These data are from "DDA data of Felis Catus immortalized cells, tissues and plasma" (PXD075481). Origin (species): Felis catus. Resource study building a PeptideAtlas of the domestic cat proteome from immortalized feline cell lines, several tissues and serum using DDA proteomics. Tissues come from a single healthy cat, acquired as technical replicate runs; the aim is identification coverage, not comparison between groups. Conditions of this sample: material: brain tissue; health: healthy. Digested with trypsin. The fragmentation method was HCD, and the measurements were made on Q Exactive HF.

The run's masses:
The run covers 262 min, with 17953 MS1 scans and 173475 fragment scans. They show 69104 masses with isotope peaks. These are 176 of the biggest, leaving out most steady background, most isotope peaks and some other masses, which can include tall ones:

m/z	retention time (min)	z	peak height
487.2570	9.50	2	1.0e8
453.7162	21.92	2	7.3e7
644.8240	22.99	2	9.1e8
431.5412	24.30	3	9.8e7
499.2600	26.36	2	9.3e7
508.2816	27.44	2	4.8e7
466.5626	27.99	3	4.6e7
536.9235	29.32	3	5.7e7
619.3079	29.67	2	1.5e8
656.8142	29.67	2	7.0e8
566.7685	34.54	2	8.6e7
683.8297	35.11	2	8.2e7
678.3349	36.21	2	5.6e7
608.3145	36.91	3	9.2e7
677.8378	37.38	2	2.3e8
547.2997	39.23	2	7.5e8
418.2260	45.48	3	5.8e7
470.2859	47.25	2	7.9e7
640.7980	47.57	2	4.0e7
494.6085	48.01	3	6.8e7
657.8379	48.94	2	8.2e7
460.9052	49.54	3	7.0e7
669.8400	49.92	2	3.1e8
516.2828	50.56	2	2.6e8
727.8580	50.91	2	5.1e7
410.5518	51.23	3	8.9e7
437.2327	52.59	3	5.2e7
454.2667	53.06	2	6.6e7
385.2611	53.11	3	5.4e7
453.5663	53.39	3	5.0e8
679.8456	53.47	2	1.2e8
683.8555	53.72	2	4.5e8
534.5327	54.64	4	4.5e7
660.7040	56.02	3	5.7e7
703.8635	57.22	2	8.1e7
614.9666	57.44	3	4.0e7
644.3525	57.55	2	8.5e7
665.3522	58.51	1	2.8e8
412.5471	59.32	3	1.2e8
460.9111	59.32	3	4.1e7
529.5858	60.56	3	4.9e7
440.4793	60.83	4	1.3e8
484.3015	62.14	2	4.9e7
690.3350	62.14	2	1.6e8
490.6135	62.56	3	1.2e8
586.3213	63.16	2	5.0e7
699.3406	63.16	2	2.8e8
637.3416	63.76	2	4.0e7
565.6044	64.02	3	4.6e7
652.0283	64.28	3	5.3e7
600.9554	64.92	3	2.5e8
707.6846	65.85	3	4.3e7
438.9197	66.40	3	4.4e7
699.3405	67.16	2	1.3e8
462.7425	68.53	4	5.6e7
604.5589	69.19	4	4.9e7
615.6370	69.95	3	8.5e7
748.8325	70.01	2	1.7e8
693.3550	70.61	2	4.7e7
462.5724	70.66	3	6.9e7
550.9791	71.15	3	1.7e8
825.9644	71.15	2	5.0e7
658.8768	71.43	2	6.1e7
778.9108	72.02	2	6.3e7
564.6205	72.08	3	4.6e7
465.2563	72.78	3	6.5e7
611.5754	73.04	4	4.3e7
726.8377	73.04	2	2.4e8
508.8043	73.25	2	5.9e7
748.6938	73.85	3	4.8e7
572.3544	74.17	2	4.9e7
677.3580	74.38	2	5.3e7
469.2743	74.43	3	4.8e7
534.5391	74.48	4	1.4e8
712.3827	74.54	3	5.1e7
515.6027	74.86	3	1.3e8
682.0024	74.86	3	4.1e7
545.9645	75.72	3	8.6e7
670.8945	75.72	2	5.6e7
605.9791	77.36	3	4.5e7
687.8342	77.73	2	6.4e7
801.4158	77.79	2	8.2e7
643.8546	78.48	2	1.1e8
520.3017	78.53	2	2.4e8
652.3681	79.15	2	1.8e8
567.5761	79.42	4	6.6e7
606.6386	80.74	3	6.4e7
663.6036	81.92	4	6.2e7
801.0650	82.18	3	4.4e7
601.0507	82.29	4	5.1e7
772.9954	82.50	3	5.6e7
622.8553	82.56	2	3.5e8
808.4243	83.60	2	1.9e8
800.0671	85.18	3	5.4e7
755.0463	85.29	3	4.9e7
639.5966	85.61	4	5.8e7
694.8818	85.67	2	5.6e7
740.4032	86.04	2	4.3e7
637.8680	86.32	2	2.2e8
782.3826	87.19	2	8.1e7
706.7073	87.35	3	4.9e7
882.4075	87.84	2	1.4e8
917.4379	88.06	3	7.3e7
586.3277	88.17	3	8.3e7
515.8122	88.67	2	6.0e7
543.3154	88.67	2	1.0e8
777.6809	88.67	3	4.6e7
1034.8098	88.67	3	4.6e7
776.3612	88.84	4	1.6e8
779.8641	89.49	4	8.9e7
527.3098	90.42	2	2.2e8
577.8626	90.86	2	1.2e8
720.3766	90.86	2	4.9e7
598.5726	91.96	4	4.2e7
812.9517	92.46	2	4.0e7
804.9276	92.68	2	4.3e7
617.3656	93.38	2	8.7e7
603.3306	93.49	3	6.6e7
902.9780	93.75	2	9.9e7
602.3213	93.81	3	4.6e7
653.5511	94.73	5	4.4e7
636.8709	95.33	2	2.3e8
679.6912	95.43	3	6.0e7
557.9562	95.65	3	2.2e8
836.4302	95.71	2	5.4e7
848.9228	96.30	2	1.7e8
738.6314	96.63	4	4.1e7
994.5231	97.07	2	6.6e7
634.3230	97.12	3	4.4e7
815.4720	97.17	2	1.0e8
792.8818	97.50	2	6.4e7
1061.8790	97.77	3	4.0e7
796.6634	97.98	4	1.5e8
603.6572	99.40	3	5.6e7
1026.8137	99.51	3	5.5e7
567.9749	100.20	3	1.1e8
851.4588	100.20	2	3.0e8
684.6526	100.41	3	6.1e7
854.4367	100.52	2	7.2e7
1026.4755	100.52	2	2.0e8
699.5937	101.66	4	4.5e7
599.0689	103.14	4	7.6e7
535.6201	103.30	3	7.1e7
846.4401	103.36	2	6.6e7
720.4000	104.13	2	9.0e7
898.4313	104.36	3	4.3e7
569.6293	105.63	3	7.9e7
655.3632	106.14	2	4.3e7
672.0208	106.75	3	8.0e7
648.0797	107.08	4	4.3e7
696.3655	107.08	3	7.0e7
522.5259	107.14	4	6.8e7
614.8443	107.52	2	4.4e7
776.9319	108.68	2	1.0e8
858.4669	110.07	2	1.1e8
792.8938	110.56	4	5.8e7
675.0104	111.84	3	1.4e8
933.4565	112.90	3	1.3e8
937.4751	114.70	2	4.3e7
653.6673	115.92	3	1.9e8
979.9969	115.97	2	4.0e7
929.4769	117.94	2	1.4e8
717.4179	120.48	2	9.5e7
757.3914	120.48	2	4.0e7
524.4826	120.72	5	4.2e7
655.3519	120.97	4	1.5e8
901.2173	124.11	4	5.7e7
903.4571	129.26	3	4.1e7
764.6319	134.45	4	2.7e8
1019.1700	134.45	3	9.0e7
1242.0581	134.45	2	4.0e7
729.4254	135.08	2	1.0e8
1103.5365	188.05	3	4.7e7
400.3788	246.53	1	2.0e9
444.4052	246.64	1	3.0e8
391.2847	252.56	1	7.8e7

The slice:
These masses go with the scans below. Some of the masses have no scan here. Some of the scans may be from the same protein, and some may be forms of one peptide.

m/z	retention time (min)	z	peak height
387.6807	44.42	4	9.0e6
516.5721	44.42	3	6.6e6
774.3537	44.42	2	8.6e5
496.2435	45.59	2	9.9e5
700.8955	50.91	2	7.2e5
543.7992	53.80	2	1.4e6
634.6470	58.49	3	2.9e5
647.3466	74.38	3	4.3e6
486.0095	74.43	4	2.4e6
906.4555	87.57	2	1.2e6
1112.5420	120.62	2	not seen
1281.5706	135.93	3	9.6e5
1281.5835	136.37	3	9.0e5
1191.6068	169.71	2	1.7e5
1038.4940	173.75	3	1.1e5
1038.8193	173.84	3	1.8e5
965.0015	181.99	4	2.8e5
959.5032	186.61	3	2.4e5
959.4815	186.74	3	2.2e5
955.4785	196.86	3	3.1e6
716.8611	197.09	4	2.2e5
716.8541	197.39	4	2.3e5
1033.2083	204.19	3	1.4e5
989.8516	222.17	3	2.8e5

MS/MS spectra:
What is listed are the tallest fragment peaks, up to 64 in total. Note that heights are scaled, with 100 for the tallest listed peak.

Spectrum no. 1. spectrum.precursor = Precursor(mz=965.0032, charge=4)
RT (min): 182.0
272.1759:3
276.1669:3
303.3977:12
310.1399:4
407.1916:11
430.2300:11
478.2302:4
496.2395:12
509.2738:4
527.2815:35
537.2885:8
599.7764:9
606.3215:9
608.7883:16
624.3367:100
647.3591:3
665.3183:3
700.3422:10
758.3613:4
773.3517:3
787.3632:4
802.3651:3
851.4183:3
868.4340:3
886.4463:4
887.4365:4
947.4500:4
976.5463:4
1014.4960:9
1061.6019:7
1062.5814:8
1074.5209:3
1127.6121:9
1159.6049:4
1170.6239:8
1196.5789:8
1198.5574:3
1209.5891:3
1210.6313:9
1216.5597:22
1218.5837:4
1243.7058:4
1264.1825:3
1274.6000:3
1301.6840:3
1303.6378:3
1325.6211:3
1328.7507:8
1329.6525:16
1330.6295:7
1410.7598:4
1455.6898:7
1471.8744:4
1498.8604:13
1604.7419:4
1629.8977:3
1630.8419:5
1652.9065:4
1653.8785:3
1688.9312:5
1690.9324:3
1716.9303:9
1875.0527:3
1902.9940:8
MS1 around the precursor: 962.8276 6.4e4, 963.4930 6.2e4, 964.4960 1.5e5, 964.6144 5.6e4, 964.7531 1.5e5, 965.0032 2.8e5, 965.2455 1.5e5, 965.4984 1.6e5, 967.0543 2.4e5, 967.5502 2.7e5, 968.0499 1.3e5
Assignment: LQGTHYSVQSDIWSMGLSLVELSIGRYPIPPPDAK via the M+2 peak (probable, 90%)
Protein: a variant or close relative of Dual specificity mitogen-activated protein kinase kinase 1 (MAP2K1, A0ABI7XUF0)
Annotation: y6 = 624.3367 | y5 = 527.2815 | b11 = 1216.5597 | b12 = 1329.6525 | b11++ = 608.7883 | y4 = 430.2300 | internal PPPD = 407.1916 | b6 = 700.3422 | y6-H2O = 606.3215 | b11-H2O++ = 599.7764 | b9 = 1014.4960 | b5 = 537.2885 | y22++ = 1170.6239 | y20++ = 1061.6019 | internal YSVQ = 478.2302 | y18++ = 976.5463 | internal PPD = 310.1399 | b7 = 787.3632 | y5-H2O = 509.2738 | y13 = 1410.7598 | b8 = 886.4463 | y15 = 1652.9065 | b13++ = 758.3613 | b8-H2O = 868.4340 | b12++ = 665.3183 | b11-H2O = 1198.5574

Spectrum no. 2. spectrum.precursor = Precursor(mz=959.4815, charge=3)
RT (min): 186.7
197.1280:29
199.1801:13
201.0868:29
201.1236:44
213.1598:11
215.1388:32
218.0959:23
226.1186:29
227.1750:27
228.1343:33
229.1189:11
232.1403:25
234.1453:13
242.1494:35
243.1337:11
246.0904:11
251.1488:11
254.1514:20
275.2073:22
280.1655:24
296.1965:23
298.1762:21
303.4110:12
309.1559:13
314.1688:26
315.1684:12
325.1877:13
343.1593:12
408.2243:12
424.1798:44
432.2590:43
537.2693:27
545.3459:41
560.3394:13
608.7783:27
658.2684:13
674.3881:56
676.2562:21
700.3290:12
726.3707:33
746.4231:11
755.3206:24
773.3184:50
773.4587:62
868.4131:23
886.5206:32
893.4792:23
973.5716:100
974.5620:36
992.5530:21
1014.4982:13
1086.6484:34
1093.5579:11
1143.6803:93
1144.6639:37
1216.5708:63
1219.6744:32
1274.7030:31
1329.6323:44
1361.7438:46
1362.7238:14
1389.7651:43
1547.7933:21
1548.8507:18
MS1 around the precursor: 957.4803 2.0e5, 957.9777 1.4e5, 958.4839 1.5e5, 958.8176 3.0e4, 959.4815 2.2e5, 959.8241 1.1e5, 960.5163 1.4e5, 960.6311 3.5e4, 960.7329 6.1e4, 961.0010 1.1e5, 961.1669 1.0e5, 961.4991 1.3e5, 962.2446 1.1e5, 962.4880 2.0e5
Assignment: LQGTHYSVQSDIWSMGLSLVELSIGR (confident, 99%)
Protein: a variant or close relative of Dual specificity mitogen-activated protein kinase kinase 1 (MAP2K1, A0ABI7XUF0)
Annotation: y9 = 973.5716 | y11 = 1143.6803 | b11 = 1216.5708 | y7 = 773.4587 | y6 = 674.3881 | y13 = 1361.7438 | b12 = 1329.6323 | internal LS = 201.1236 | y4 = 432.2590 | y5 = 545.3459 | b2 = 242.1494 | y10 = 1086.6484 | internal VQ = 228.1343 | y8 = 886.5206 | internal EL-CO = 215.1388 | y12 = 1274.7030 | b5 = 537.2693 | b11++ = 608.7783 | y2 = 232.1403 | b9 = 1014.4982 | b6 = 700.3290 | internal SVQ = 315.1684 | internal LV = 213.1598 | internal DI = 229.1189 | internal EL = 243.1337

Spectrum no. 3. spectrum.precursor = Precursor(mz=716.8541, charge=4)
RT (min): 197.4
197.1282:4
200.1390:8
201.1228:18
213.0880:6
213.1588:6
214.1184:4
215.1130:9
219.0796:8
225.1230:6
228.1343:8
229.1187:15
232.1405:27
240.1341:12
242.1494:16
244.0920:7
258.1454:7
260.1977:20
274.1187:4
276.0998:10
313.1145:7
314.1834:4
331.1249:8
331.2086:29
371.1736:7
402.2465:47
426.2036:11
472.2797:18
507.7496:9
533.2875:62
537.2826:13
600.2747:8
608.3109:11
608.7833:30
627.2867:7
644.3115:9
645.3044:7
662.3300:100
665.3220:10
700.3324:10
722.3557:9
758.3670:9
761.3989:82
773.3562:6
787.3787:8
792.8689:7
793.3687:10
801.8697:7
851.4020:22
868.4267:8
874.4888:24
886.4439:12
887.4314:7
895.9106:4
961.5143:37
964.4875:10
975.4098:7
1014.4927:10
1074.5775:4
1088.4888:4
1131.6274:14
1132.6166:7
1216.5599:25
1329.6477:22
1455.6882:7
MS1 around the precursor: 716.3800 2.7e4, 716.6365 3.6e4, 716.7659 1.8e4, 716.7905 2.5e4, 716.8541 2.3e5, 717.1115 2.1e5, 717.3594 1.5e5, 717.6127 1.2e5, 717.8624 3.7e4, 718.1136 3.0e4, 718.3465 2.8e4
Assignment: LQGTHYSVQSDIWSMGLSLVEMAVGR (confident, 99%)
Protein: Dual specificity mitogen-activated protein kinase kinase 1 (MAP2K1, A0ABI7XUF0)
Annotation: y6 = 662.3300 | y7 = 761.3989 | y5 = 533.2875 | y4 = 402.2465 | y9 = 961.5143 | b11++ = 608.7833 | y3 = 331.2086 | y2 = 232.1405 | b11 = 1216.5599 | y8 = 874.4888 | b12 = 1329.6477 | internal LS = 201.1228 | b2 = 242.1494 | internal DI = 229.1187 | y11 = 1131.6274 | b5 = 537.2826 | b8 = 886.4439 | internal GLS-H2O = 240.1341 | internal SMG = 276.0998 | b6 = 700.3324 | b9 = 1014.4927 | b12++ = 665.3220 | b14-NH3++ = 793.3687 | y6-H2O = 644.3115 | y2-NH3 = 215.1130 | b13++ = 758.3670 | b9++ = 507.7496 | internal VQ-CO = 200.1390 | internal VQ = 228.1343 | b8-H2O = 868.4267 | internal SM = 219.0796 | b7 = 787.3787 | internal QSD = 331.1249 | b11-NH3++ = 600.2747 | b14-H2O++ = 792.8689 | internal QSD-H2O = 313.1145 | internal GLS = 258.1454 | y6-NH3 = 645.3044 | b14++ = 801.8697 | b2-NH3 = 225.1230 | internal LV = 213.1588 | internal WS = 274.1187 | b16++ = 895.9106 | y3-NH3 = 314.1834

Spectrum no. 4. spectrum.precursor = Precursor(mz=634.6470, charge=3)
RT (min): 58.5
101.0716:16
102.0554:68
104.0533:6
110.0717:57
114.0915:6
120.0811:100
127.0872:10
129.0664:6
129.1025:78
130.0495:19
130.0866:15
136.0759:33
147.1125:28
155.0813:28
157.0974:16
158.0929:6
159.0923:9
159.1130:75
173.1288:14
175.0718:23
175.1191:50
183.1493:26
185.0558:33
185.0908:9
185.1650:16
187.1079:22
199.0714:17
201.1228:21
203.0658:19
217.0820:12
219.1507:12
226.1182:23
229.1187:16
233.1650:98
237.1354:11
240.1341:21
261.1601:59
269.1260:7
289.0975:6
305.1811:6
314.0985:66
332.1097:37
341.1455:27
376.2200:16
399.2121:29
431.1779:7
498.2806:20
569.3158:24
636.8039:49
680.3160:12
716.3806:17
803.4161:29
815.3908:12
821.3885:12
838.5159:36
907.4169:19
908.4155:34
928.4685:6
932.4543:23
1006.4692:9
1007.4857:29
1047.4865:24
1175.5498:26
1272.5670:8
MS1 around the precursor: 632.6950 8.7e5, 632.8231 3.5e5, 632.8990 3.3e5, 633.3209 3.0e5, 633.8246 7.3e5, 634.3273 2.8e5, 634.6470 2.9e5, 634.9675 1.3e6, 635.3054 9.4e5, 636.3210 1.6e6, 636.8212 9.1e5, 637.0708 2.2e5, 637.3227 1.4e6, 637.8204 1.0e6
Assignment: SVAC[+57.0215]QTDLVIESTDHVK (likely, 80%)
Protein: Cortactin-binding protein 2 (CTTNBP2, A0M8T5), if the peptide is right
Annotation: y1-H2O = 129.1025 | a2 = 159.1130 | imm. E = 102.0554 | imm. H = 110.0717 | y1 = 147.1125 | b2 = 187.1079 | b3-H2O = 240.1341 | imm. Q = 101.0716 | y1-NH3 = 130.0866 | y7 = 815.3908 | y8 = 928.4685
Apparently also in the isolation window: DSEVLSPGADESFAVSHR [z=3] - y1 = 175.1191 | b2 = 203.0658 | b3 = 332.1097 | y3 = 399.2121 | b4 = 431.1779 | y4 = 498.2806 | y5 = 569.3158 | y6 = 716.3806 | y7 = 803.4161 | y8 = 932.4543 | y9 = 1047.4865 | y11 = 1175.5498

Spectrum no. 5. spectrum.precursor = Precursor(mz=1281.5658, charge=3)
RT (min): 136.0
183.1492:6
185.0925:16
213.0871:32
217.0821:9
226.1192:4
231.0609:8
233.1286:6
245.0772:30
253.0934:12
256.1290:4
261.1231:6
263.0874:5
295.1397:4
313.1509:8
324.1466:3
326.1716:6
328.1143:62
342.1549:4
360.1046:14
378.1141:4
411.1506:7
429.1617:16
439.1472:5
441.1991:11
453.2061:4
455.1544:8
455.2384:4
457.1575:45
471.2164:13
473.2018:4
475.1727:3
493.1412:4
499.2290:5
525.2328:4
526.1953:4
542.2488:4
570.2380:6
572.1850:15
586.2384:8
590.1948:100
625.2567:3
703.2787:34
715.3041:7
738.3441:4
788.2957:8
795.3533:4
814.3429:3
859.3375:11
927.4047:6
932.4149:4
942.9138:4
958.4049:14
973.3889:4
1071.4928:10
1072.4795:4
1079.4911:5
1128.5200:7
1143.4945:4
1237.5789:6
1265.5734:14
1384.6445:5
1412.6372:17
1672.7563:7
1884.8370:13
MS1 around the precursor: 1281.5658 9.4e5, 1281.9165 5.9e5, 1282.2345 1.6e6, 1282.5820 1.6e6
Assignment: FWHDSDAVLGHFPYPDPSQWTDEELGILPDDED (confident, 99%)
Protein: NADH dehydrogenase [ubiquinone] 1 beta subcomplex subunit 2, mitochondrial (NDUFB2, A0ABI7YSD2)
Annotation: y5 = 590.1948 | internal PDD = 328.1143 | internal PDDE = 457.1575 | y6 = 703.2787 | internal PD = 213.0871 | y2-H2O = 245.0772 | b12 = 1412.6372 | internal PS = 185.0925 | y5-H2O = 572.1850 | b8 = 958.4049 | b11 = 1265.5734 | y3-H2O = 360.1046 | b16 = 1884.8370 | b3 = 471.2164 | internal HD = 253.0934 | b7 = 859.3375 | internal LPDD = 441.1991 | b9 = 1071.4928 | internal TD = 217.0821 | b6 = 788.2957 | internal PSQ = 313.1509 | internal DD = 231.0609 | b4 = 586.2384 | internal HDSD = 455.1544 | b14 = 1672.7563 | b10 = 1128.5200 | internal PSQWTD = 715.3041 | a11 = 1237.5789 | internal PY-CO = 233.1286 | internal PY = 261.1231 | internal LPD = 326.1716 | a12 = 1384.6445 | internal PSQW = 499.2290 | y2 = 263.0874 | internal LGHF = 455.2384 | internal PSQ-H2O = 295.1397 | y3 = 378.1141 | internal GHF = 342.1549 | internal PYPD = 473.2018 | internal PDPSQ = 525.2328 | b16++ = 942.9138 | y4 = 493.1412 | b3-H2O = 453.2061 | internal WH = 324.1466

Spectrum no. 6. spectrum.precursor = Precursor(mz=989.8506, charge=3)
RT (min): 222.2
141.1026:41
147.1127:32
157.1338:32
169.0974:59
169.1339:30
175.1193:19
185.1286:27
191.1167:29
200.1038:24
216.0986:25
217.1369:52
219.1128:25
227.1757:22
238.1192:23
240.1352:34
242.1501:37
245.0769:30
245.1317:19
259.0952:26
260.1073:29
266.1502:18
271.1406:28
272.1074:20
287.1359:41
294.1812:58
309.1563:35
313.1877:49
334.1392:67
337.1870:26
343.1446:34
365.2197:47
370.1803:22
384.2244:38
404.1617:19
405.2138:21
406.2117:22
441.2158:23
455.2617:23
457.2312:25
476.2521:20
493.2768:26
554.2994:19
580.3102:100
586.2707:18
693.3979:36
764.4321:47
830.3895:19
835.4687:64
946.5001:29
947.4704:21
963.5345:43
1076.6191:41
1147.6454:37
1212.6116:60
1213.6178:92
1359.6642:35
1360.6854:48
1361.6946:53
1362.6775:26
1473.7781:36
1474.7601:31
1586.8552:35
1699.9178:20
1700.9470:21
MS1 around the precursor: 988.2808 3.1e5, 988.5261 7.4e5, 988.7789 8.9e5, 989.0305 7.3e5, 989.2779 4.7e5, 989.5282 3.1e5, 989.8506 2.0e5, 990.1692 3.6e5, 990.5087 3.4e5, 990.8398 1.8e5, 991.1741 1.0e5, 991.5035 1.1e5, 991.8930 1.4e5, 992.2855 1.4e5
Assignment: IMSGNMTLVDELSGMQLAIQAAISQAFK (probable, 90%)
Protein: Beta-catenin-interacting ICAT domain-containing protein (LZIC, A0ABI8A655)
Annotation: y5 = 580.3102 | y8 = 835.4687 | y2 = 294.1812 | a2 = 217.1369 | internal QLA = 313.1877 | y3 = 365.2197 | y7 = 764.4321 | y9 = 963.5345 | internal SQA = 287.1359 | y10 = 1076.6191 | internal AIQA = 384.2244 | y11 = 1147.6454 | y6 = 693.3979 | y1 = 147.1127 | y9-NH3 = 946.5001 | internal QAA = 271.1406 | y4 = 493.2768 | internal LVDE = 457.2312 | b9 = 947.4704 | y4-NH3 = 476.2521 | b2 = 245.1317 | internal GNMT = 404.1617 | b8-H2O = 830.3895

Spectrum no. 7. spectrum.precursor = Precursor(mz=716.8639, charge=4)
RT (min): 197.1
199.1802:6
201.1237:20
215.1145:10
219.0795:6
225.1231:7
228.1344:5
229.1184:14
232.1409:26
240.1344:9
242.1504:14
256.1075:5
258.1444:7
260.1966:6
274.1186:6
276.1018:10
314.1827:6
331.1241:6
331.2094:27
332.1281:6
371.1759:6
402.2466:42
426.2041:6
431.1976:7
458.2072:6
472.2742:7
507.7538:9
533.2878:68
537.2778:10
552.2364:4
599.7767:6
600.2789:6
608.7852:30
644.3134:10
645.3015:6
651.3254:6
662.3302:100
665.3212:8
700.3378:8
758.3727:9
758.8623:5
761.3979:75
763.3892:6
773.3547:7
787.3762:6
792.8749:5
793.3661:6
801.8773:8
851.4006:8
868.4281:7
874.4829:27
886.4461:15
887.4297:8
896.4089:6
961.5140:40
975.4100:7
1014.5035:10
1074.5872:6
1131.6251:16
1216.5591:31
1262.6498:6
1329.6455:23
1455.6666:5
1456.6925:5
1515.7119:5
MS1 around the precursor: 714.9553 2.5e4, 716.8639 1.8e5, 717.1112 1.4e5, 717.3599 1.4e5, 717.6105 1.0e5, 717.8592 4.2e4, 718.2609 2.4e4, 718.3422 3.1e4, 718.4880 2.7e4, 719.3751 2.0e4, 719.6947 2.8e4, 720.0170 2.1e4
The same precursor as scan 3 and at about the same time. Recurring here: scan 3's y3, y4, y5, y6, y7, y8, y9 and y11.
Assignment: LQGTHYSVQSDIWSMGLSLVEMAVGR (confident, 99%)
Protein: Dual specificity mitogen-activated protein kinase kinase 1 (MAP2K1, A0ABI7XUF0)
Annotation: y6 = 662.3302 | y7 = 761.3979 | y5 = 533.2878 | y4 = 402.2466 | y9 = 961.5140 | b11 = 1216.5591 | b11++ = 608.7852 | y3 = 331.2094 | y8 = 874.4829 | y2 = 232.1409 | b12 = 1329.6455 | internal LS = 201.1237 | y11 = 1131.6251 | b8 = 886.4461 | b2 = 242.1504 | internal DI = 229.1184 | b9 = 1014.5035 | internal SMG = 276.1018 | y6-H2O = 644.3134 | b5 = 537.2778 | y2-NH3 = 215.1145 | internal GLS-H2O = 240.1344 | b9++ = 507.7538 | b13++ = 758.3727 | b6 = 700.3378 | b14++ = 801.8773 | b12++ = 665.3212 | b2-NH3 = 225.1231 | b8-H2O = 868.4281 | internal GLS = 258.1444 | internal VEMA = 431.1976 | internal SM = 219.0795 | y6-NH3 = 645.3015 | internal EMA = 332.1281 | y3-NH3 = 314.1827 | b11-H2O++ isotope = 600.2789 | y12 = 1262.6498 | internal QSD = 331.1241 | b11-H2O++ = 599.7767 | b7 = 787.3762 | b14-NH3++ = 793.3661 | internal WS = 274.1186 | internal WS-H2O = 256.1075 | b13 = 1515.7119 | internal VQ = 228.1344 | b14-H2O++ = 792.8749

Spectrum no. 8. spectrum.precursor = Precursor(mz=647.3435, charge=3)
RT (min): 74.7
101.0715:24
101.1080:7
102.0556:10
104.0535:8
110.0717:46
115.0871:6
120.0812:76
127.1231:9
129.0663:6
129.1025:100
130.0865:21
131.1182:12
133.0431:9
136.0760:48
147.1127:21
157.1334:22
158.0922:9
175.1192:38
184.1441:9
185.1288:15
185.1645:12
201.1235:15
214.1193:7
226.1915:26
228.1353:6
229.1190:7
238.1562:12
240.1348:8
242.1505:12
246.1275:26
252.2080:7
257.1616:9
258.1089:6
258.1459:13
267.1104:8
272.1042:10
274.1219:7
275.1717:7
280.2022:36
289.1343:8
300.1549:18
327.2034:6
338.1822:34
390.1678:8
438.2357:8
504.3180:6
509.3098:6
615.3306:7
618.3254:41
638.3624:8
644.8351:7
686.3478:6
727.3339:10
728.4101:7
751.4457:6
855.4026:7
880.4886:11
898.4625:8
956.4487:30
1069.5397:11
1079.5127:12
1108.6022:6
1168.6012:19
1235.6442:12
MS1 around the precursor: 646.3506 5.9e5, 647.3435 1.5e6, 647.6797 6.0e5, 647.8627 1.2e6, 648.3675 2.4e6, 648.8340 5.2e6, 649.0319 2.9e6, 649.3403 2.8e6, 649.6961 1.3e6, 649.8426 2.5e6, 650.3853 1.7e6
Assignment: KC[+57.0215]IGGVIFFHETLYQK (probable, 90%)
Protein: Fructose-bisphosphate aldolase (ALDOC, A0ABI7ZFD5)
Annotation: y1-H2O = 129.1025 | imm. F = 120.0812 | imm. Y = 136.0760 | imm. H = 110.0717 | imm. Q = 101.0715 | y1 = 147.1127 | y1-NH3 = 130.0865 | y2-NH3 = 258.1459 | imm. E = 102.0556 | b2-NH3 = 272.1042 | y2-H2O = 257.1616 | imm. C(cam) = 133.0431 | b2 = 289.1343 | y3 = 438.2357 | a1 = 101.1080 | internal GGV = 214.1193 | b6 = 615.3306 | b11++ = 644.8351 | b7 = 728.4101 | y2 = 275.1717 | internal IGG = 228.1353 | internal IGGV = 327.2034 | b12-H2O++ = 686.3478

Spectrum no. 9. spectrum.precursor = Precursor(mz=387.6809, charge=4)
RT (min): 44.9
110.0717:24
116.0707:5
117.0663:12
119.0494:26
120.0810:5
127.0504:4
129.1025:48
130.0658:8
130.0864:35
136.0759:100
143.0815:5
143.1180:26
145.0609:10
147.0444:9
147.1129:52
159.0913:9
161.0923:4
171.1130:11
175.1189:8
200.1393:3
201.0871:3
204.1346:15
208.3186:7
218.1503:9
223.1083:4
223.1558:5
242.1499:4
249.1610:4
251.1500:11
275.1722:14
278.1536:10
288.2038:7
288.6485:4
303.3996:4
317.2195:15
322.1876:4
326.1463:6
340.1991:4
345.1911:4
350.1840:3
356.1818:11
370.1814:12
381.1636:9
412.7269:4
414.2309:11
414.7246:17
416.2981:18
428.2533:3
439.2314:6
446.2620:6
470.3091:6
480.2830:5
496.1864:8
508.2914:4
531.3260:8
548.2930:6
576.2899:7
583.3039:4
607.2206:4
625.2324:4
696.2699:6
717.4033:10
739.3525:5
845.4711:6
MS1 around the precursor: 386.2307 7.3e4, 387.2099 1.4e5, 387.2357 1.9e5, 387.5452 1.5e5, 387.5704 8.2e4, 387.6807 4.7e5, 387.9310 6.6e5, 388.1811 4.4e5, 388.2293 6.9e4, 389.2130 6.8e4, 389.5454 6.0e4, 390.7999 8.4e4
Assignment: YSTHLHLAEDCMK (confident, 99%)
Protein: Syntaxin binding protein 1 (STXBP1, A0ABI8ALC4)
Annotation: imm. Y = 136.0759 | y1 = 147.1129 | y1-H2O = 129.1025 | y1-NH3 = 130.0864 | imm. H = 110.0717 | b6++ = 370.1814 | y2 = 278.1536 | y3 = 381.1636 | y4 = 496.1864 | internal STHL = 439.2314 | internal STH = 326.1463 | y6 = 696.2699 | b6 = 739.3525 | y5-H2O = 607.2206 | y5 = 625.2324 | a2 = 223.1083 | internal HLA = 322.1876

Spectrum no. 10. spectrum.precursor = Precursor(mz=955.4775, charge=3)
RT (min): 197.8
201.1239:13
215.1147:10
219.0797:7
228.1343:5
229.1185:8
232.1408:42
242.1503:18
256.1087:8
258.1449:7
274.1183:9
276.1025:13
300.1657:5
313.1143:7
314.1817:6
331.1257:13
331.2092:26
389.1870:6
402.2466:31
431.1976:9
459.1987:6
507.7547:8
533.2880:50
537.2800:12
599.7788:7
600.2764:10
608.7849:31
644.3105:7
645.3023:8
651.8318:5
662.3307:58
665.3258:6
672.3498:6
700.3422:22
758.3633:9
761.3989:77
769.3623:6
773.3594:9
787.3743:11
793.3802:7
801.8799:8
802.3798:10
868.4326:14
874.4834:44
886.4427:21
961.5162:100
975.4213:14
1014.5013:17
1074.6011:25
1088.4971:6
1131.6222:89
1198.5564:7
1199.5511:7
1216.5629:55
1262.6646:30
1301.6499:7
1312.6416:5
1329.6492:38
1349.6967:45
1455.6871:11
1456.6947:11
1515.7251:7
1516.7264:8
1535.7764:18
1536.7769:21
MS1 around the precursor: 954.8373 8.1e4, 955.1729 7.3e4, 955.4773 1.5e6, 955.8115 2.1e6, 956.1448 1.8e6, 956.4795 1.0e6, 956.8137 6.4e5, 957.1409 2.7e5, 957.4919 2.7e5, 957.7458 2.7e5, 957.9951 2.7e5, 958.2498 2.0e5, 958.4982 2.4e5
Same neutral mass as scan 7, in a different charge state. Shared peaks include scan 7's y4, y5, y6, y7, y8, y9, y11 and y12.
Assignment: LQGTHYSVQSDIWSMGLSLVEMAVGR (confident, 99%)
Protein: Dual specificity mitogen-activated protein kinase kinase 1 (MAP2K1, A0ABI7XUF0)
Annotation: y9 = 961.5162 | y11 = 1131.6222 | y7 = 761.3989 | y6 = 662.3307 | b11 = 1216.5629 | y5 = 533.2880 | y13 = 1349.6967 | y8 = 874.4834 | y2 = 232.1408 | b12 = 1329.6492 | b11++ = 608.7849 | y4 = 402.2466 | y12 = 1262.6646 | y3 = 331.2092 | y10 = 1074.6011 | b6 = 700.3422 | b8 = 886.4427 | y14 isotope = 1536.7769 | b2 = 242.1503 | y14 = 1535.7764 | b9 = 1014.5013 | b8-H2O = 868.4326 | internal SMG = 276.1025 | internal QSD = 331.1257 | internal LS = 201.1239 | b5 = 537.2800 | b7 = 787.3743 | b14++ isotope = 802.3798 | y2-NH3 = 215.1147 | b11-NH3++ = 600.2764 | internal WS = 274.1183 | internal VEMA = 431.1976 | b13++ = 758.3633 | internal WS-H2O = 256.1087 | y6-NH3 = 645.3023 | b14++ = 801.8799 | b13 isotope = 1516.7264 | b9++ = 507.7547 | internal DI = 229.1185 | b11-H2O isotope = 1199.5511 | b13 = 1515.7251 | internal GLS = 258.1449 | b11-H2O++ = 599.7788 | a12 = 1301.6499 | internal QSD-H2O = 313.1143 | b11-H2O = 1198.5564 | internal SM = 219.0797 | a6 = 672.3498 | y3-NH3 = 314.1817 | b7-H2O = 769.3623 | internal SMGL = 389.1870 | b12++ = 665.3258 | internal GTHY = 459.1987 | internal VQ = 228.1343

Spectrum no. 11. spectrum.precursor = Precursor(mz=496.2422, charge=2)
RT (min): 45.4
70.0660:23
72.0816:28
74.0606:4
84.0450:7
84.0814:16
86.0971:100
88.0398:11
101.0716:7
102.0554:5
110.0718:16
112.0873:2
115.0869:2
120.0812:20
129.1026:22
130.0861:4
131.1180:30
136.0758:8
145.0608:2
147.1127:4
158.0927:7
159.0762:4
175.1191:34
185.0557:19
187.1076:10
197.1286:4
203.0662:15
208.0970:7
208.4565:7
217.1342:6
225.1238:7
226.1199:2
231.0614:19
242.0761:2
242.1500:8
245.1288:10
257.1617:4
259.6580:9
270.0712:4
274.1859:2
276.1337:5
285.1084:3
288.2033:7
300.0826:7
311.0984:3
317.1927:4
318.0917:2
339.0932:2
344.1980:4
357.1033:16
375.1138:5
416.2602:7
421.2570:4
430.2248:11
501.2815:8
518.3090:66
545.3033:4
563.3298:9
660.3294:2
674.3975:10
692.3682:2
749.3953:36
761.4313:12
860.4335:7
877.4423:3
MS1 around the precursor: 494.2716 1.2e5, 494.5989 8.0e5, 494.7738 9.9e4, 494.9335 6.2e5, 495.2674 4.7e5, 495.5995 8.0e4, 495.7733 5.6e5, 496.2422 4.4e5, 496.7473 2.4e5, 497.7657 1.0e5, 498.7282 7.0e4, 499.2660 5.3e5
Assignment: DDSGVPFVR (confident, 99%)
Protein: Fructose-bisphosphate aldolase (ALDOC, A0ABI7ZFD5)
Annotation: y4 = 518.3090 | y1 = 175.1191 | imm. V = 72.0816 | imm. P = 70.0660 | imm. F = 120.0812 | b2 = 231.0614 | b4-H2O = 357.1033 | a2 = 203.0662 | y7 = 761.4313 | a1 = 88.0398 | internal PF = 245.1288 | y6 = 674.3975 | y4++ = 259.6580 | y4-NH3 = 501.2815 | b3-H2O = 300.0826 | y1-NH3 = 158.0927 | internal PF-CO = 217.1342 | b4 = 375.1138 | y2-NH3 = 257.1617 | y3 = 421.2570 | internal VP = 197.1286 | internal VPF = 344.1980 | y2 = 274.1859 | internal SG = 145.0608 | b3 = 318.0917 | imm. R-NH3 = 112.0873

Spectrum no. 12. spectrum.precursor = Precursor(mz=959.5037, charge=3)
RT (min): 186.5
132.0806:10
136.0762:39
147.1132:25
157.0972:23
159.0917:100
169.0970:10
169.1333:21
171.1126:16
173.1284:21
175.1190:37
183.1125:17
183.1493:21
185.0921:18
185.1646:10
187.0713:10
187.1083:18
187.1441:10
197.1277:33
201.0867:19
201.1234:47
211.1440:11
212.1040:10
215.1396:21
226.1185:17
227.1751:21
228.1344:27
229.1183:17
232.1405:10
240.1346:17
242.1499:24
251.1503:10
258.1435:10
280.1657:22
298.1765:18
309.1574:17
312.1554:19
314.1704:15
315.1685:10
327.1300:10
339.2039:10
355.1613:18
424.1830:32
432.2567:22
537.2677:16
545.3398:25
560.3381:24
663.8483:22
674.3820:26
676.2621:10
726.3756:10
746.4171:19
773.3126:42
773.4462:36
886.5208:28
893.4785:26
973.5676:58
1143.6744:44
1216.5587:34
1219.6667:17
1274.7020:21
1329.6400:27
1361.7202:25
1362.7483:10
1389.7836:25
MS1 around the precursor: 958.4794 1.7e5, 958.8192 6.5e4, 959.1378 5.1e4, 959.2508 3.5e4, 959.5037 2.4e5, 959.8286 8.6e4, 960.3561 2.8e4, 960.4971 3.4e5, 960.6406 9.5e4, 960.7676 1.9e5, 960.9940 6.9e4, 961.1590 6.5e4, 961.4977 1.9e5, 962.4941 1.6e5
Same precursor as scan 2 and at about the same time. The peaks in common include scan 2's y2, y4, y5, y6, y7, y9, y11 and y12.
Assignment: LQGTHYSVQSDIWSMGLSLVELSIGR (confident, 99%)
Protein: a variant or close relative of Dual specificity mitogen-activated protein kinase kinase 1 (MAP2K1, A0ABI7XUF0)
Annotation: imm. W = 159.0917 | y9 = 973.5676 | y11 = 1143.6744 | imm. Y = 136.0762 | y1 = 175.1190 | y7 = 773.4462 | b11 = 1216.5587 | b12 = 1329.6400 | y6 = 674.3820 | y5 = 545.3398 | b2 = 242.1499 | y4 = 432.2567 | y12 = 1274.7020 | internal GLS-H2O = 240.1346 | internal SVQ = 315.1685 | y2 = 232.1405 | internal GLS = 258.1435

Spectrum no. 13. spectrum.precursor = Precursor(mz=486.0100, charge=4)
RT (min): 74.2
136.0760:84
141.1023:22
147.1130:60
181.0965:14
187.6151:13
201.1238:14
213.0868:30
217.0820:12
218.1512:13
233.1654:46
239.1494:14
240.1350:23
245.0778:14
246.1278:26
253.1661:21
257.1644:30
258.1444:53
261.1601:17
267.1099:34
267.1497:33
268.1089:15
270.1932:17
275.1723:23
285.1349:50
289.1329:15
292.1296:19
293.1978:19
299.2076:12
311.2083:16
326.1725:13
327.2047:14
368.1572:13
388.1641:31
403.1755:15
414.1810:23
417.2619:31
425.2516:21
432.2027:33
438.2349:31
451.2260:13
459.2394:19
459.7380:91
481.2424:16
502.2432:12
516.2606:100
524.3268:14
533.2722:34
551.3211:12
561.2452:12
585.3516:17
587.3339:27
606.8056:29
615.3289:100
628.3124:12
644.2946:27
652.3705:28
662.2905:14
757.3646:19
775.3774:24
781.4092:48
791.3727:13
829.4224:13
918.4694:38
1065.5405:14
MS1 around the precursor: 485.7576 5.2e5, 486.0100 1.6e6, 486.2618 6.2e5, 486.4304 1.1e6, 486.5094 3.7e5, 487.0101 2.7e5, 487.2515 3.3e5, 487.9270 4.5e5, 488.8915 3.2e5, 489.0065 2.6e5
Assignment: KC[+57.0215]IGGVIFFHETLYQK via the M+1 peak (confident, 99%)
Protein: Fructose-bisphosphate aldolase (ALDOC, A0ABI7ZFD5)
Annotation: b6 = 615.3289 | b5 = 516.2606 | y7++ = 459.7380 | imm. Y = 136.0760 | y1 = 147.1130 | y2-NH3 = 258.1444 | internal FH = 285.1349 | y6 = 781.4092 | internal IF-CO = 233.1654 | y7 = 918.4694 | y8++ = 533.2722 | internal HE = 267.1099 | internal FFH = 432.2027 | y3 = 438.2349 | internal C[+57.0215]IGG = 388.1641 | y9++ = 606.8056 | y5 = 652.3705 | a6 = 587.3339 | y2 = 275.1723 | internal FHE = 414.1810 | b4 = 459.2394 | internal YQ = 292.1296 | internal IF = 261.1601 | internal HETL = 481.2424 | b2 = 289.1329 | y8 = 1065.5405 | internal IGGV = 327.2047 | y7-NH3++ = 451.2260 | internal HET = 368.1572 | y4 = 551.3211 | internal FFHE = 561.2452

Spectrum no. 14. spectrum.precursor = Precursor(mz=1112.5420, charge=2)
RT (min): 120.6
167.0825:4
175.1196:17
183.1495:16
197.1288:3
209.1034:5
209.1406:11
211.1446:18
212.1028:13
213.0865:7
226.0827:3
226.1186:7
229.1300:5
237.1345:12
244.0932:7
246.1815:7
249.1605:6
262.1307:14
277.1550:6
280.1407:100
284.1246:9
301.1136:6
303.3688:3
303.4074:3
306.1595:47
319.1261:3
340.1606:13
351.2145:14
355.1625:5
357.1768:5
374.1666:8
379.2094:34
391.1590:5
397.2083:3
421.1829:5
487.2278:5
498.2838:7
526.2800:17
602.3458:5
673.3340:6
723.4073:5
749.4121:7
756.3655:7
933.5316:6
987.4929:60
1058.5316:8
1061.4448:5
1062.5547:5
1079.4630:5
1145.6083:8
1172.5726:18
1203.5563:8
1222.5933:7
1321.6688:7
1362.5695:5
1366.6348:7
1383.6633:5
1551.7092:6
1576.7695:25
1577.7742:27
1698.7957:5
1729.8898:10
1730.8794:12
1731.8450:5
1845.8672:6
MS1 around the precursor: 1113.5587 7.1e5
Assignment: AAHVFFTDSCPDALFNELVK (confident, 99%)
Protein: Syntaxin binding protein 1 (STXBP1, A0ABI8ALC4)
Annotation: b3 = 280.1407 | b4 = 379.2094 | b5 = 526.2800 | b3-H2O = 262.1307 | a4 = 351.2145 | internal PDA = 284.1246 | y10 = 1145.6083 | y2 = 246.1815 | y6 = 749.4121 | b7-H2O = 756.3655 | b6 = 673.3340 | y14 = 1551.7092 | y16 = 1845.8672 | y8 = 933.5316 | internal NEL = 357.1768 | y15 = 1698.7957 | y5 = 602.3458 | b10 = 1079.4630 | b13 = 1362.5695 | b10-H2O = 1061.4448 | internal FNE = 391.1590 | internal PDAL = 397.2083

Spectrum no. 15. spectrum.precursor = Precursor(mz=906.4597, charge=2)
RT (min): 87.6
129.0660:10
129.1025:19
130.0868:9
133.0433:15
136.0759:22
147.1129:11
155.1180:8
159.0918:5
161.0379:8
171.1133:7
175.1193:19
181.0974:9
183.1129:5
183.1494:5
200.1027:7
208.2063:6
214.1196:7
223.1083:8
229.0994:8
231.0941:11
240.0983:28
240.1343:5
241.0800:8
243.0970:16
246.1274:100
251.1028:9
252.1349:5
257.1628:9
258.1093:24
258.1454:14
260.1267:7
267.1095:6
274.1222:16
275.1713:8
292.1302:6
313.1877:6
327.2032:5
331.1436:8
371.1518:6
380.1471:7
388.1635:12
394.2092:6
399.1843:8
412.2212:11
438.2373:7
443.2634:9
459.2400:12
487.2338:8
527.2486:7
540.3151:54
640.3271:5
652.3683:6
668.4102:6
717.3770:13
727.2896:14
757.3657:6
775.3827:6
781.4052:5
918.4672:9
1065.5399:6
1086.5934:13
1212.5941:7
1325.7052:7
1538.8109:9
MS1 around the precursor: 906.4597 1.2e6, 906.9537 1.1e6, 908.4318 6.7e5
Compared with scan 8, this peptide measures about 128.10 Da lighter. Shared peaks include scan 8's y1, y2 and y3. Moved by the same mass: that scan's b6 to 487.2338 (b5 here).
Assignment: C[+57.0215]IGGVIFFHETLYQK (confident, 99%)
Protein: Fructose-bisphosphate aldolase (ALDOC, A0ABI7ZFD5)
Annotation: a2 = 246.1274 | imm. Y = 136.0759 | y1-H2O = 129.1025 | b2 = 274.1222 | a1 = 133.0433 | y2-NH3 = 258.1454 | a5 = 459.2400 | b4 = 388.1635 | y1 = 147.1129 | y13 = 1538.8109 | y2-H2O = 257.1628 | y7 = 918.4672 | y1-NH3 = 130.0868 | b5 = 487.2338 | b3 = 331.1436 | y2 = 275.1713 | y9 = 1212.5941 | y3 = 438.2373 | y10 = 1325.7052 | internal GGV = 214.1196 | y8 = 1065.5399 | y5 = 652.3683 | y6 = 781.4052 | internal IGGV = 327.2032

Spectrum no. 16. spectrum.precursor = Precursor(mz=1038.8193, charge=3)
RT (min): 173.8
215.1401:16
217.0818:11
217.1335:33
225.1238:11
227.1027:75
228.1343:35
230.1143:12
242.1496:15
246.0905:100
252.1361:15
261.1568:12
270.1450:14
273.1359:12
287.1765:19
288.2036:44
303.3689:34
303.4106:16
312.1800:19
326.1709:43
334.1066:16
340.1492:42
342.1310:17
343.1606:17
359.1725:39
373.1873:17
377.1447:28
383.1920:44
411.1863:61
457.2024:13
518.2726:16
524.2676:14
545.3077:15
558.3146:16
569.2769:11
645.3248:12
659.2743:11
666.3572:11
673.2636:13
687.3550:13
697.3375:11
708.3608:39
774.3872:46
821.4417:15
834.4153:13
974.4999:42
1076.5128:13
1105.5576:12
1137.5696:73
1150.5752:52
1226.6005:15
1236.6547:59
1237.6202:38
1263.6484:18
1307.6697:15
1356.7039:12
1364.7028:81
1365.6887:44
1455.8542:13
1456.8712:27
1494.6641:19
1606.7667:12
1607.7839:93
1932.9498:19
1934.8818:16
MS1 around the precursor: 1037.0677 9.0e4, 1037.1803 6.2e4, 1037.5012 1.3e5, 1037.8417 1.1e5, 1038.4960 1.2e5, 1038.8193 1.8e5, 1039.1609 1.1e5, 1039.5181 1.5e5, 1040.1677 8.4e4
Assignment: MNLNDFISMDPEVGWGAVYSLSEFVHR via the M+1 peak (possible, 55%); alternatively MNLN[+0.9840]DFISMDPEVGWGAVYSLSEFVHR (possible, 40%)
Either deamidation, or the instrument picked a heavier isotope.
Protein: Protein N-terminal glutamine amidohydrolase (NTAQ1, A0ABI7YA76)
Annotation under the best match: b2 = 246.0905 | y14 = 1607.7839 | y12 = 1364.7028 | y9 = 1137.5696 | y10 = 1236.6547 | y6 = 774.3872 | internal PEVG = 383.1920 | internal PEV = 326.1709 | y8 = 974.4999 | b3 = 359.1725 | internal GAV = 228.1343 | internal NDF = 377.1447 | y2 = 312.1800 | y17 = 1932.9498 | internal DPE = 342.1310 | internal LND = 343.1606 | internal SMD = 334.1066 | y4 = 558.3146 | y11 = 1307.6697 | y5 = 687.3550 | internal NLND = 457.2024 | y11-H2O++ = 645.3248 | y9++ = 569.2769

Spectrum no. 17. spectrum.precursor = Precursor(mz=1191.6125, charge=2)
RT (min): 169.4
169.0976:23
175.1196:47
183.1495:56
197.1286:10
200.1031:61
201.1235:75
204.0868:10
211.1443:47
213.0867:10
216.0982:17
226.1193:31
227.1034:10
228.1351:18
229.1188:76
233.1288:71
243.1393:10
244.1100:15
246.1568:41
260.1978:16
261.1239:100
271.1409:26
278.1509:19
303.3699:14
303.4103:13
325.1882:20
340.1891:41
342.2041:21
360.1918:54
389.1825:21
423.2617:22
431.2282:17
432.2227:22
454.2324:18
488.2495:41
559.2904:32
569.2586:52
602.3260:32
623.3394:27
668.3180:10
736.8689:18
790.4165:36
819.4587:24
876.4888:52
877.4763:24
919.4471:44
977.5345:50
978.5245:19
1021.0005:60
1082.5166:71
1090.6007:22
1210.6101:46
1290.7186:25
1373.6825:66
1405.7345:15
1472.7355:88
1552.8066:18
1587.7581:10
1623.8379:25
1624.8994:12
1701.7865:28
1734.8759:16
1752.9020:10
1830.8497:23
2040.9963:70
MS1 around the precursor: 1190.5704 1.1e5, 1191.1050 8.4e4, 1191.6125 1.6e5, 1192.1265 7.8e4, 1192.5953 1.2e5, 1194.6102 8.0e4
Assignment: DLLPIENDVYKYETSGIGEAR (confident, 99%)
Protein: Syntaxin binding protein 1 (STXBP1, A0ABI8ALC4)
Annotation: y13 = 1472.7355 | b2 = 229.1188 | a2 = 201.1235 | y10 = 1082.5166 | y18 = 2040.9963 | y12 = 1373.6825 | y18++ = 1021.0005 | internal LP-CO = 183.1495 | internal PIEND = 569.2586 | y1 = 175.1196 | internal LP = 211.1443 | y11 = 1210.6101 | y9 = 919.4471 | internal PIE = 340.1891 | y2 = 246.1568 | y8 = 790.4165 | y6 = 602.3260 | y15 = 1701.7865 | y16 = 1830.8497 | y4 = 432.2227 | b3 = 342.2041 | y13++ = 736.8689 | internal PIEN = 454.2324 | internal GIG = 228.1351 | y14 = 1587.7581

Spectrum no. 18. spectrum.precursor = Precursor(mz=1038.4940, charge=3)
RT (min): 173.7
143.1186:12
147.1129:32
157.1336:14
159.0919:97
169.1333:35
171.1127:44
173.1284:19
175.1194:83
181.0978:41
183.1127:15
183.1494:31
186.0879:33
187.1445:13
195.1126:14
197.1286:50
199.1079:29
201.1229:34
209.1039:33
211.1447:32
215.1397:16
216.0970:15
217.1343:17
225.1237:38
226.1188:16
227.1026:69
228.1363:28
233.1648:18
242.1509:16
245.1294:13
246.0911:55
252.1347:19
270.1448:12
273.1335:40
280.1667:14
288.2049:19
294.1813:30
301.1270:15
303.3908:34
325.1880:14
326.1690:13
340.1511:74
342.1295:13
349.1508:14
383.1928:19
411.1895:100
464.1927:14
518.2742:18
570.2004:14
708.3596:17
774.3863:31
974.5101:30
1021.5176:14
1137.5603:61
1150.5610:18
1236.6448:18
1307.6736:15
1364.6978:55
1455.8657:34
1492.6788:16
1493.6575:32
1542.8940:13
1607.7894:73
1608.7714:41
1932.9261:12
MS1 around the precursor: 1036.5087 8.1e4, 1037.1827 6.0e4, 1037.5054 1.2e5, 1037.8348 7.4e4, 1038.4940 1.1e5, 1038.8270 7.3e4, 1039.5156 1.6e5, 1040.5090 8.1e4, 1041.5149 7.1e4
Assignment: MNLNDFISMDPEVGWGAVYSLSEFVHR (probable, 90%)
Protein: Protein N-terminal glutamine amidohydrolase (NTAQ1, A0ABI7YA76)
Annotation: imm. W = 159.0919 | y1 = 175.1194 | y14 = 1607.7894 | y9 = 1137.5603 | y12 = 1364.6978 | b2 = 246.0911 | y6 = 774.3863 | y8 = 974.5101 | internal GAV = 228.1363 | internal PEVG = 383.1928 | y10 = 1236.6448 | internal GWG = 301.1270 | y11 = 1307.6736 | internal DPE = 342.1295 | internal PEV = 326.1690 | y17 = 1932.9261

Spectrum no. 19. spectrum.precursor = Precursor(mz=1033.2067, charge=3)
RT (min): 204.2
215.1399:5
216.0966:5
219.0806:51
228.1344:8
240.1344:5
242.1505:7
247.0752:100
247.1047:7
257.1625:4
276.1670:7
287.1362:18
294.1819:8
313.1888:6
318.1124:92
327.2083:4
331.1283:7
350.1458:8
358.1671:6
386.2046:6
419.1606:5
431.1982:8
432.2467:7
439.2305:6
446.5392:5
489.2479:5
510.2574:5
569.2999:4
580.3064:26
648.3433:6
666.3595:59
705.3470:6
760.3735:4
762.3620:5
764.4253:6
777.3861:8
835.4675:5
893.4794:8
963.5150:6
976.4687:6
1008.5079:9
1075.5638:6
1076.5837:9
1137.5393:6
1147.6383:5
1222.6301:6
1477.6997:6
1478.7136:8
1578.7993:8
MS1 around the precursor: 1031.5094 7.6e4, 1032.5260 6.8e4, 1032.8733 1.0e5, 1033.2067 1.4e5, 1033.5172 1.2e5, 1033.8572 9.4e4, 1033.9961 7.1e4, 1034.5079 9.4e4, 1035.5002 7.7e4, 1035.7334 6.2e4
Assignment: KIMSGNMTLVDELSGMQLAIQAAISQAFK via the M+2 peak (likely, 80%); alternatively KIMSGNMTLVDELSGMQ[+0.9840]LAIQAAISQAFK via the M+1 peak (unlikely, 5%)
Either deamidation, or the instrument picked a heavier isotope.
Protein: Beta-catenin-interacting ICAT domain-containing protein (LZIC, A0ABI8A655)
Annotation under the best match: y5 = 580.3064 | y2 = 294.1819 | y2-H2O = 276.1670 | b10 = 1075.5638 | y9 = 963.5150 | y7 = 764.4253 | y8 = 835.4675 | y11 = 1147.6383 | b7 = 762.3620 | b14++ = 760.3735

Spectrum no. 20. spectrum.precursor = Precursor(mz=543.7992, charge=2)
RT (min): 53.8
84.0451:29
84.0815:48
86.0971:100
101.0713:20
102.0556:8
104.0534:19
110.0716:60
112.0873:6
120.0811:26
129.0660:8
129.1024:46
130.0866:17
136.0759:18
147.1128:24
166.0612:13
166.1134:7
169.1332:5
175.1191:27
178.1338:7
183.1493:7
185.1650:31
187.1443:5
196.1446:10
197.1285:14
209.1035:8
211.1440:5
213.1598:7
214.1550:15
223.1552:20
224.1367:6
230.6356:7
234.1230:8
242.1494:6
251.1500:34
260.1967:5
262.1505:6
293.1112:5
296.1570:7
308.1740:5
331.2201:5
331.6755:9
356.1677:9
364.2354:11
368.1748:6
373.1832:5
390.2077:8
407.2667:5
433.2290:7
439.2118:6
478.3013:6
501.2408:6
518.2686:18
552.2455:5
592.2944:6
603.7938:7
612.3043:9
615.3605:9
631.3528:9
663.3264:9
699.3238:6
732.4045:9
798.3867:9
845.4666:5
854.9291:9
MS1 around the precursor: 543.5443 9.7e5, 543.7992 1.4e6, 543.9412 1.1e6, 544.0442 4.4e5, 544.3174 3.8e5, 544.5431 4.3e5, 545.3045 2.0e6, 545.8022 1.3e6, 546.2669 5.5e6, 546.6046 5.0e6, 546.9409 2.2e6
Assignment: QLMVHAFIK (probable, 90%)
Protein: a variant or close relative of Dual specificity mitogen-activated protein kinase kinase 1 (MAP2K1, A0ABI7XUF0)
Annotation: imm. L/I = 86.0971 | imm. H = 110.0716 | imm. K-NH3 = 84.0815 | y1-H2O = 129.1024 | imm. Q-NH3 = 84.0451 | imm. F = 120.0811 | y1 = 147.1128 | a1 = 101.0713 | imm. M = 104.0534 | y1-NH3 = 130.0866 | a2 = 214.1550 | b6-H2O++ = 331.6755 | b3-NH3 = 356.1677 | b6-NH3 = 663.3264 | y5 = 615.3605 | internal HA = 209.1035 | b5-H2O++ = 296.1570 | b2 = 242.1494 | b5-NH3 = 592.2944 | y4 = 478.3013 | internal MVH = 368.1748 | internal MVHA = 439.2118 | b2-H2O = 224.1367 | y2 = 260.1967 | y7 = 845.4666 | internal VHA = 308.1740 | y3 = 407.2667
Apparently also in the isolation window: KYEMFAQTLQQSR [z=3] - y1 = 175.1191 | y2 = 262.1505 | y3 = 390.2077 | y4 = 518.2686 | b4 = 552.2455 | y5 = 631.3528

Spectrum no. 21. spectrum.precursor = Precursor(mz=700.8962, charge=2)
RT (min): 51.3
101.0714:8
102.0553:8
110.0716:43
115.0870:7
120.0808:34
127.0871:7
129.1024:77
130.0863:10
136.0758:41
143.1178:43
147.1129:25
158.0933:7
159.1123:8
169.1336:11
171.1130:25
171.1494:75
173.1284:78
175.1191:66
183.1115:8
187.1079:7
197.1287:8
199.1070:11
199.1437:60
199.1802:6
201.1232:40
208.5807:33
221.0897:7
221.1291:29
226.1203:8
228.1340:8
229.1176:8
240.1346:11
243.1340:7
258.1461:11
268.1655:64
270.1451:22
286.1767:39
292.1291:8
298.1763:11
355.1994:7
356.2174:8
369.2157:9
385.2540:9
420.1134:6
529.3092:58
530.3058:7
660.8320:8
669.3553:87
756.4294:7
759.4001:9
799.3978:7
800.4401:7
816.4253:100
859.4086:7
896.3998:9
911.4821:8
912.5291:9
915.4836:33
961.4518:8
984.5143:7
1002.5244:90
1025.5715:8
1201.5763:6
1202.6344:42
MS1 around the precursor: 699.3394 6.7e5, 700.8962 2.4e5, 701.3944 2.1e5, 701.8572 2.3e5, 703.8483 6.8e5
Assignment: VVSISVGTEGPVTR (confident, 99%)
Protein: Cortactin-binding protein 2 (CTTNBP2, A0M8T5)
Annotation: y8 = 816.4253 | y10 = 1002.5244 | internal SI-CO = 173.1284 | a2 = 171.1494 | y1 = 175.1191 | b3-H2O = 268.1655 | b2 = 199.1437 | y5 = 529.3092 | y12 = 1202.6344 | internal SI = 201.1232 | b3 = 286.1767 | y9 = 915.4836 | internal PV-CO = 169.1336 | internal VGT-H2O = 240.1346 | internal PVT = 298.1763 | internal VGT = 258.1461 | y7 = 759.4001 | internal PV = 197.1287 | internal SI-H2O = 183.1115 | internal VS-CO = 159.1123 | imm. E = 102.0553 | b10-H2O = 911.4821 | y1-NH3 = 158.0933 | internal GPVT = 355.1994 | internal VS = 187.1079 | y8-NH3 = 799.3978 | y10-H2O = 984.5143

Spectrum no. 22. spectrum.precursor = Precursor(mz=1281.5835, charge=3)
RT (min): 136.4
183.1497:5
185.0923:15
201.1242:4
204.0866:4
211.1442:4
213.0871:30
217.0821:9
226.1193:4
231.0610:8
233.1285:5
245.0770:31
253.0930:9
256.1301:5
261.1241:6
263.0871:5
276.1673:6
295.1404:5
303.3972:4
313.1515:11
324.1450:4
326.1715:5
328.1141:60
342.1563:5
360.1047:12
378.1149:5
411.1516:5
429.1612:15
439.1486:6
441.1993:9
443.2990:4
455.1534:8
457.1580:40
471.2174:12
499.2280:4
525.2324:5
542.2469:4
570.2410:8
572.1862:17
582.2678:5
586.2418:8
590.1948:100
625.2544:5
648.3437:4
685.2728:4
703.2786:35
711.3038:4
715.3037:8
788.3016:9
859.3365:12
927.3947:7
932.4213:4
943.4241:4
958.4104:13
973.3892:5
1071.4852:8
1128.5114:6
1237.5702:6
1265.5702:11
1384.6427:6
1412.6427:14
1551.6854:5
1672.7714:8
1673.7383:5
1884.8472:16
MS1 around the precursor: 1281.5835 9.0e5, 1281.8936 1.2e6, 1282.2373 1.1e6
Same precursor as scan 5 and at about the same time. Shared peaks include scan 5's b11, b12, b14, b16, y2, y3, y5 and y6.
Assignment: FWHDSDAVLGHFPYPDPSQWTDEELGILPDDED (probable, 90%)
Protein: NADH dehydrogenase [ubiquinone] 1 beta subcomplex subunit 2, mitochondrial (NDUFB2, A0ABI7YSD2)
Annotation: y5 = 590.1948 | internal PDD = 328.1141 | internal PDDE = 457.1580 | y6 = 703.2786 | y2-H2O = 245.0770 | internal PD = 213.0871 | y5-H2O = 572.1862 | b16 = 1884.8472 | internal PS = 185.0923 | b12 = 1412.6427 | b8 = 958.4104 | y3-H2O = 360.1047 | b7 = 859.3365 | b3 = 471.2174 | b11 = 1265.5702 | internal PSQ = 313.1515 | internal TD = 217.0821 | internal HD = 253.0930 | internal LPDD = 441.1993 | b6 = 788.3016 | b14 = 1672.7714 | internal DD = 231.0610 | b9 = 1071.4852 | b4 = 586.2418 | internal PSQWTD = 715.3037 | internal HDSD = 455.1534 | b10 = 1128.5114 | internal PY = 261.1241 | a12 = 1384.6427 | a11 = 1237.5702 | internal GHF = 342.1563 | internal PSQ-H2O = 295.1404 | y3 = 378.1149 | y2 = 263.0871 | internal LPD = 326.1715 | internal LP-CO = 183.1497 | internal PY-CO = 233.1285 | internal PDPSQ = 525.2324 | internal WH = 324.1450 | y6-H2O = 685.2728 | internal LP = 211.1442 | internal PSQW = 499.2280

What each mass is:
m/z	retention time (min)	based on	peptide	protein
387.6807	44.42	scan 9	YSTHLHLAEDCMK	STXBP1
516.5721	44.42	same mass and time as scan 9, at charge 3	YSTHLHLAEDCMK	STXBP1
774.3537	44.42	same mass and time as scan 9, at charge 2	YSTHLHLAEDCMK	STXBP1
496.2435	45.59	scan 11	DDSGVPFVR	ALDOC
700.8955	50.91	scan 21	VVSISVGTEGPVTR	CTTNBP2
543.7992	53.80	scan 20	QLMVHAFIK	a variant or close relative of MAP2K1
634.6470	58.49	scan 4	SVAC[+57.0215]QTDLVIESTDHVK (uncertain)	CTTNBP2, if the peptide is right
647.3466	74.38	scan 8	KC[+57.0215]IGGVIFFHETLYQK	ALDOC
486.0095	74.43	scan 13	KC[+57.0215]IGGVIFFHETLYQK via the M+1 peak	ALDOC
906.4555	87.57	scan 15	C[+57.0215]IGGVIFFHETLYQK	ALDOC
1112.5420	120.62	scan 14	AAHVFFTDSCPDALFNELVK	STXBP1
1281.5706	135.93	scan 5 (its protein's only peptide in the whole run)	FWHDSDAVLGHFPYPDPSQWTDEELGILPDDED	NDUFB2 (rests on one peptide)
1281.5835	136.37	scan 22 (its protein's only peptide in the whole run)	FWHDSDAVLGHFPYPDPSQWTDEELGILPDDED	NDUFB2 (rests on one peptide)
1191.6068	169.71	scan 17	DLLPIENDVYKYETSGIGEAR	STXBP1
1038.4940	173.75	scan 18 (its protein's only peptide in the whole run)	MNLNDFISMDPEVGWGAVYSLSEFVHR	NTAQ1 (rests on one peptide)
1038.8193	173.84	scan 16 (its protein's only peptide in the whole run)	MNLNDFISMDPEVGWGAVYSLSEFVHR via the M+1 peak (uncertain)	NTAQ1 (rests on one peptide)
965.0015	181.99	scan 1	LQGTHYSVQSDIWSMGLSLVELSIGRYPIPPPDAK via the M+2 peak	a variant or close relative of MAP2K1
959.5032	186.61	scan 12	LQGTHYSVQSDIWSMGLSLVELSIGR	a variant or close relative of MAP2K1
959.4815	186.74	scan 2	LQGTHYSVQSDIWSMGLSLVELSIGR	a variant or close relative of MAP2K1
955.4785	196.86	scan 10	LQGTHYSVQSDIWSMGLSLVEMAVGR	MAP2K1
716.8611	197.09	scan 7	LQGTHYSVQSDIWSMGLSLVEMAVGR	MAP2K1
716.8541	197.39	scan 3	LQGTHYSVQSDIWSMGLSLVEMAVGR	MAP2K1
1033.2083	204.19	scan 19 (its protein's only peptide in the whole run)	KIMSGNMTLVDELSGMQLAIQAAISQAFK via the M+2 peak (uncertain)	LZIC (rests on one peptide)
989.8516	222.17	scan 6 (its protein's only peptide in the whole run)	IMSGNMTLVDELSGMQLAIQAAISQAFK	LZIC (rests on one peptide)

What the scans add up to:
- Scans 1, 2, 3, 7, 10, 12 and 20: 4 peptides of Dual specificity mitogen-activated protein kinase kinase 1 (MAP2K1, A0ABI7XUF0) or of its close relatives.
- Scans 6 and 19: 2 peptides of Beta-catenin-interacting ICAT domain-containing protein (LZIC, A0ABI8A655). These scans cover residues 95-123 of its 223 residues.
- Scans 8, 11, 13 and 15: 3 peptides of Fructose-bisphosphate aldolase (ALDOC, A0ABI7ZFD5). These scans cover residues 72-96 of its 336 residues.
- Scans 9, 14 and 17: 3 peptides of Syntaxin binding protein 1 (STXBP1, A0ABI8ALC4). These scans cover residues 101-120, 255-275 and 344-356 of its 603 residues.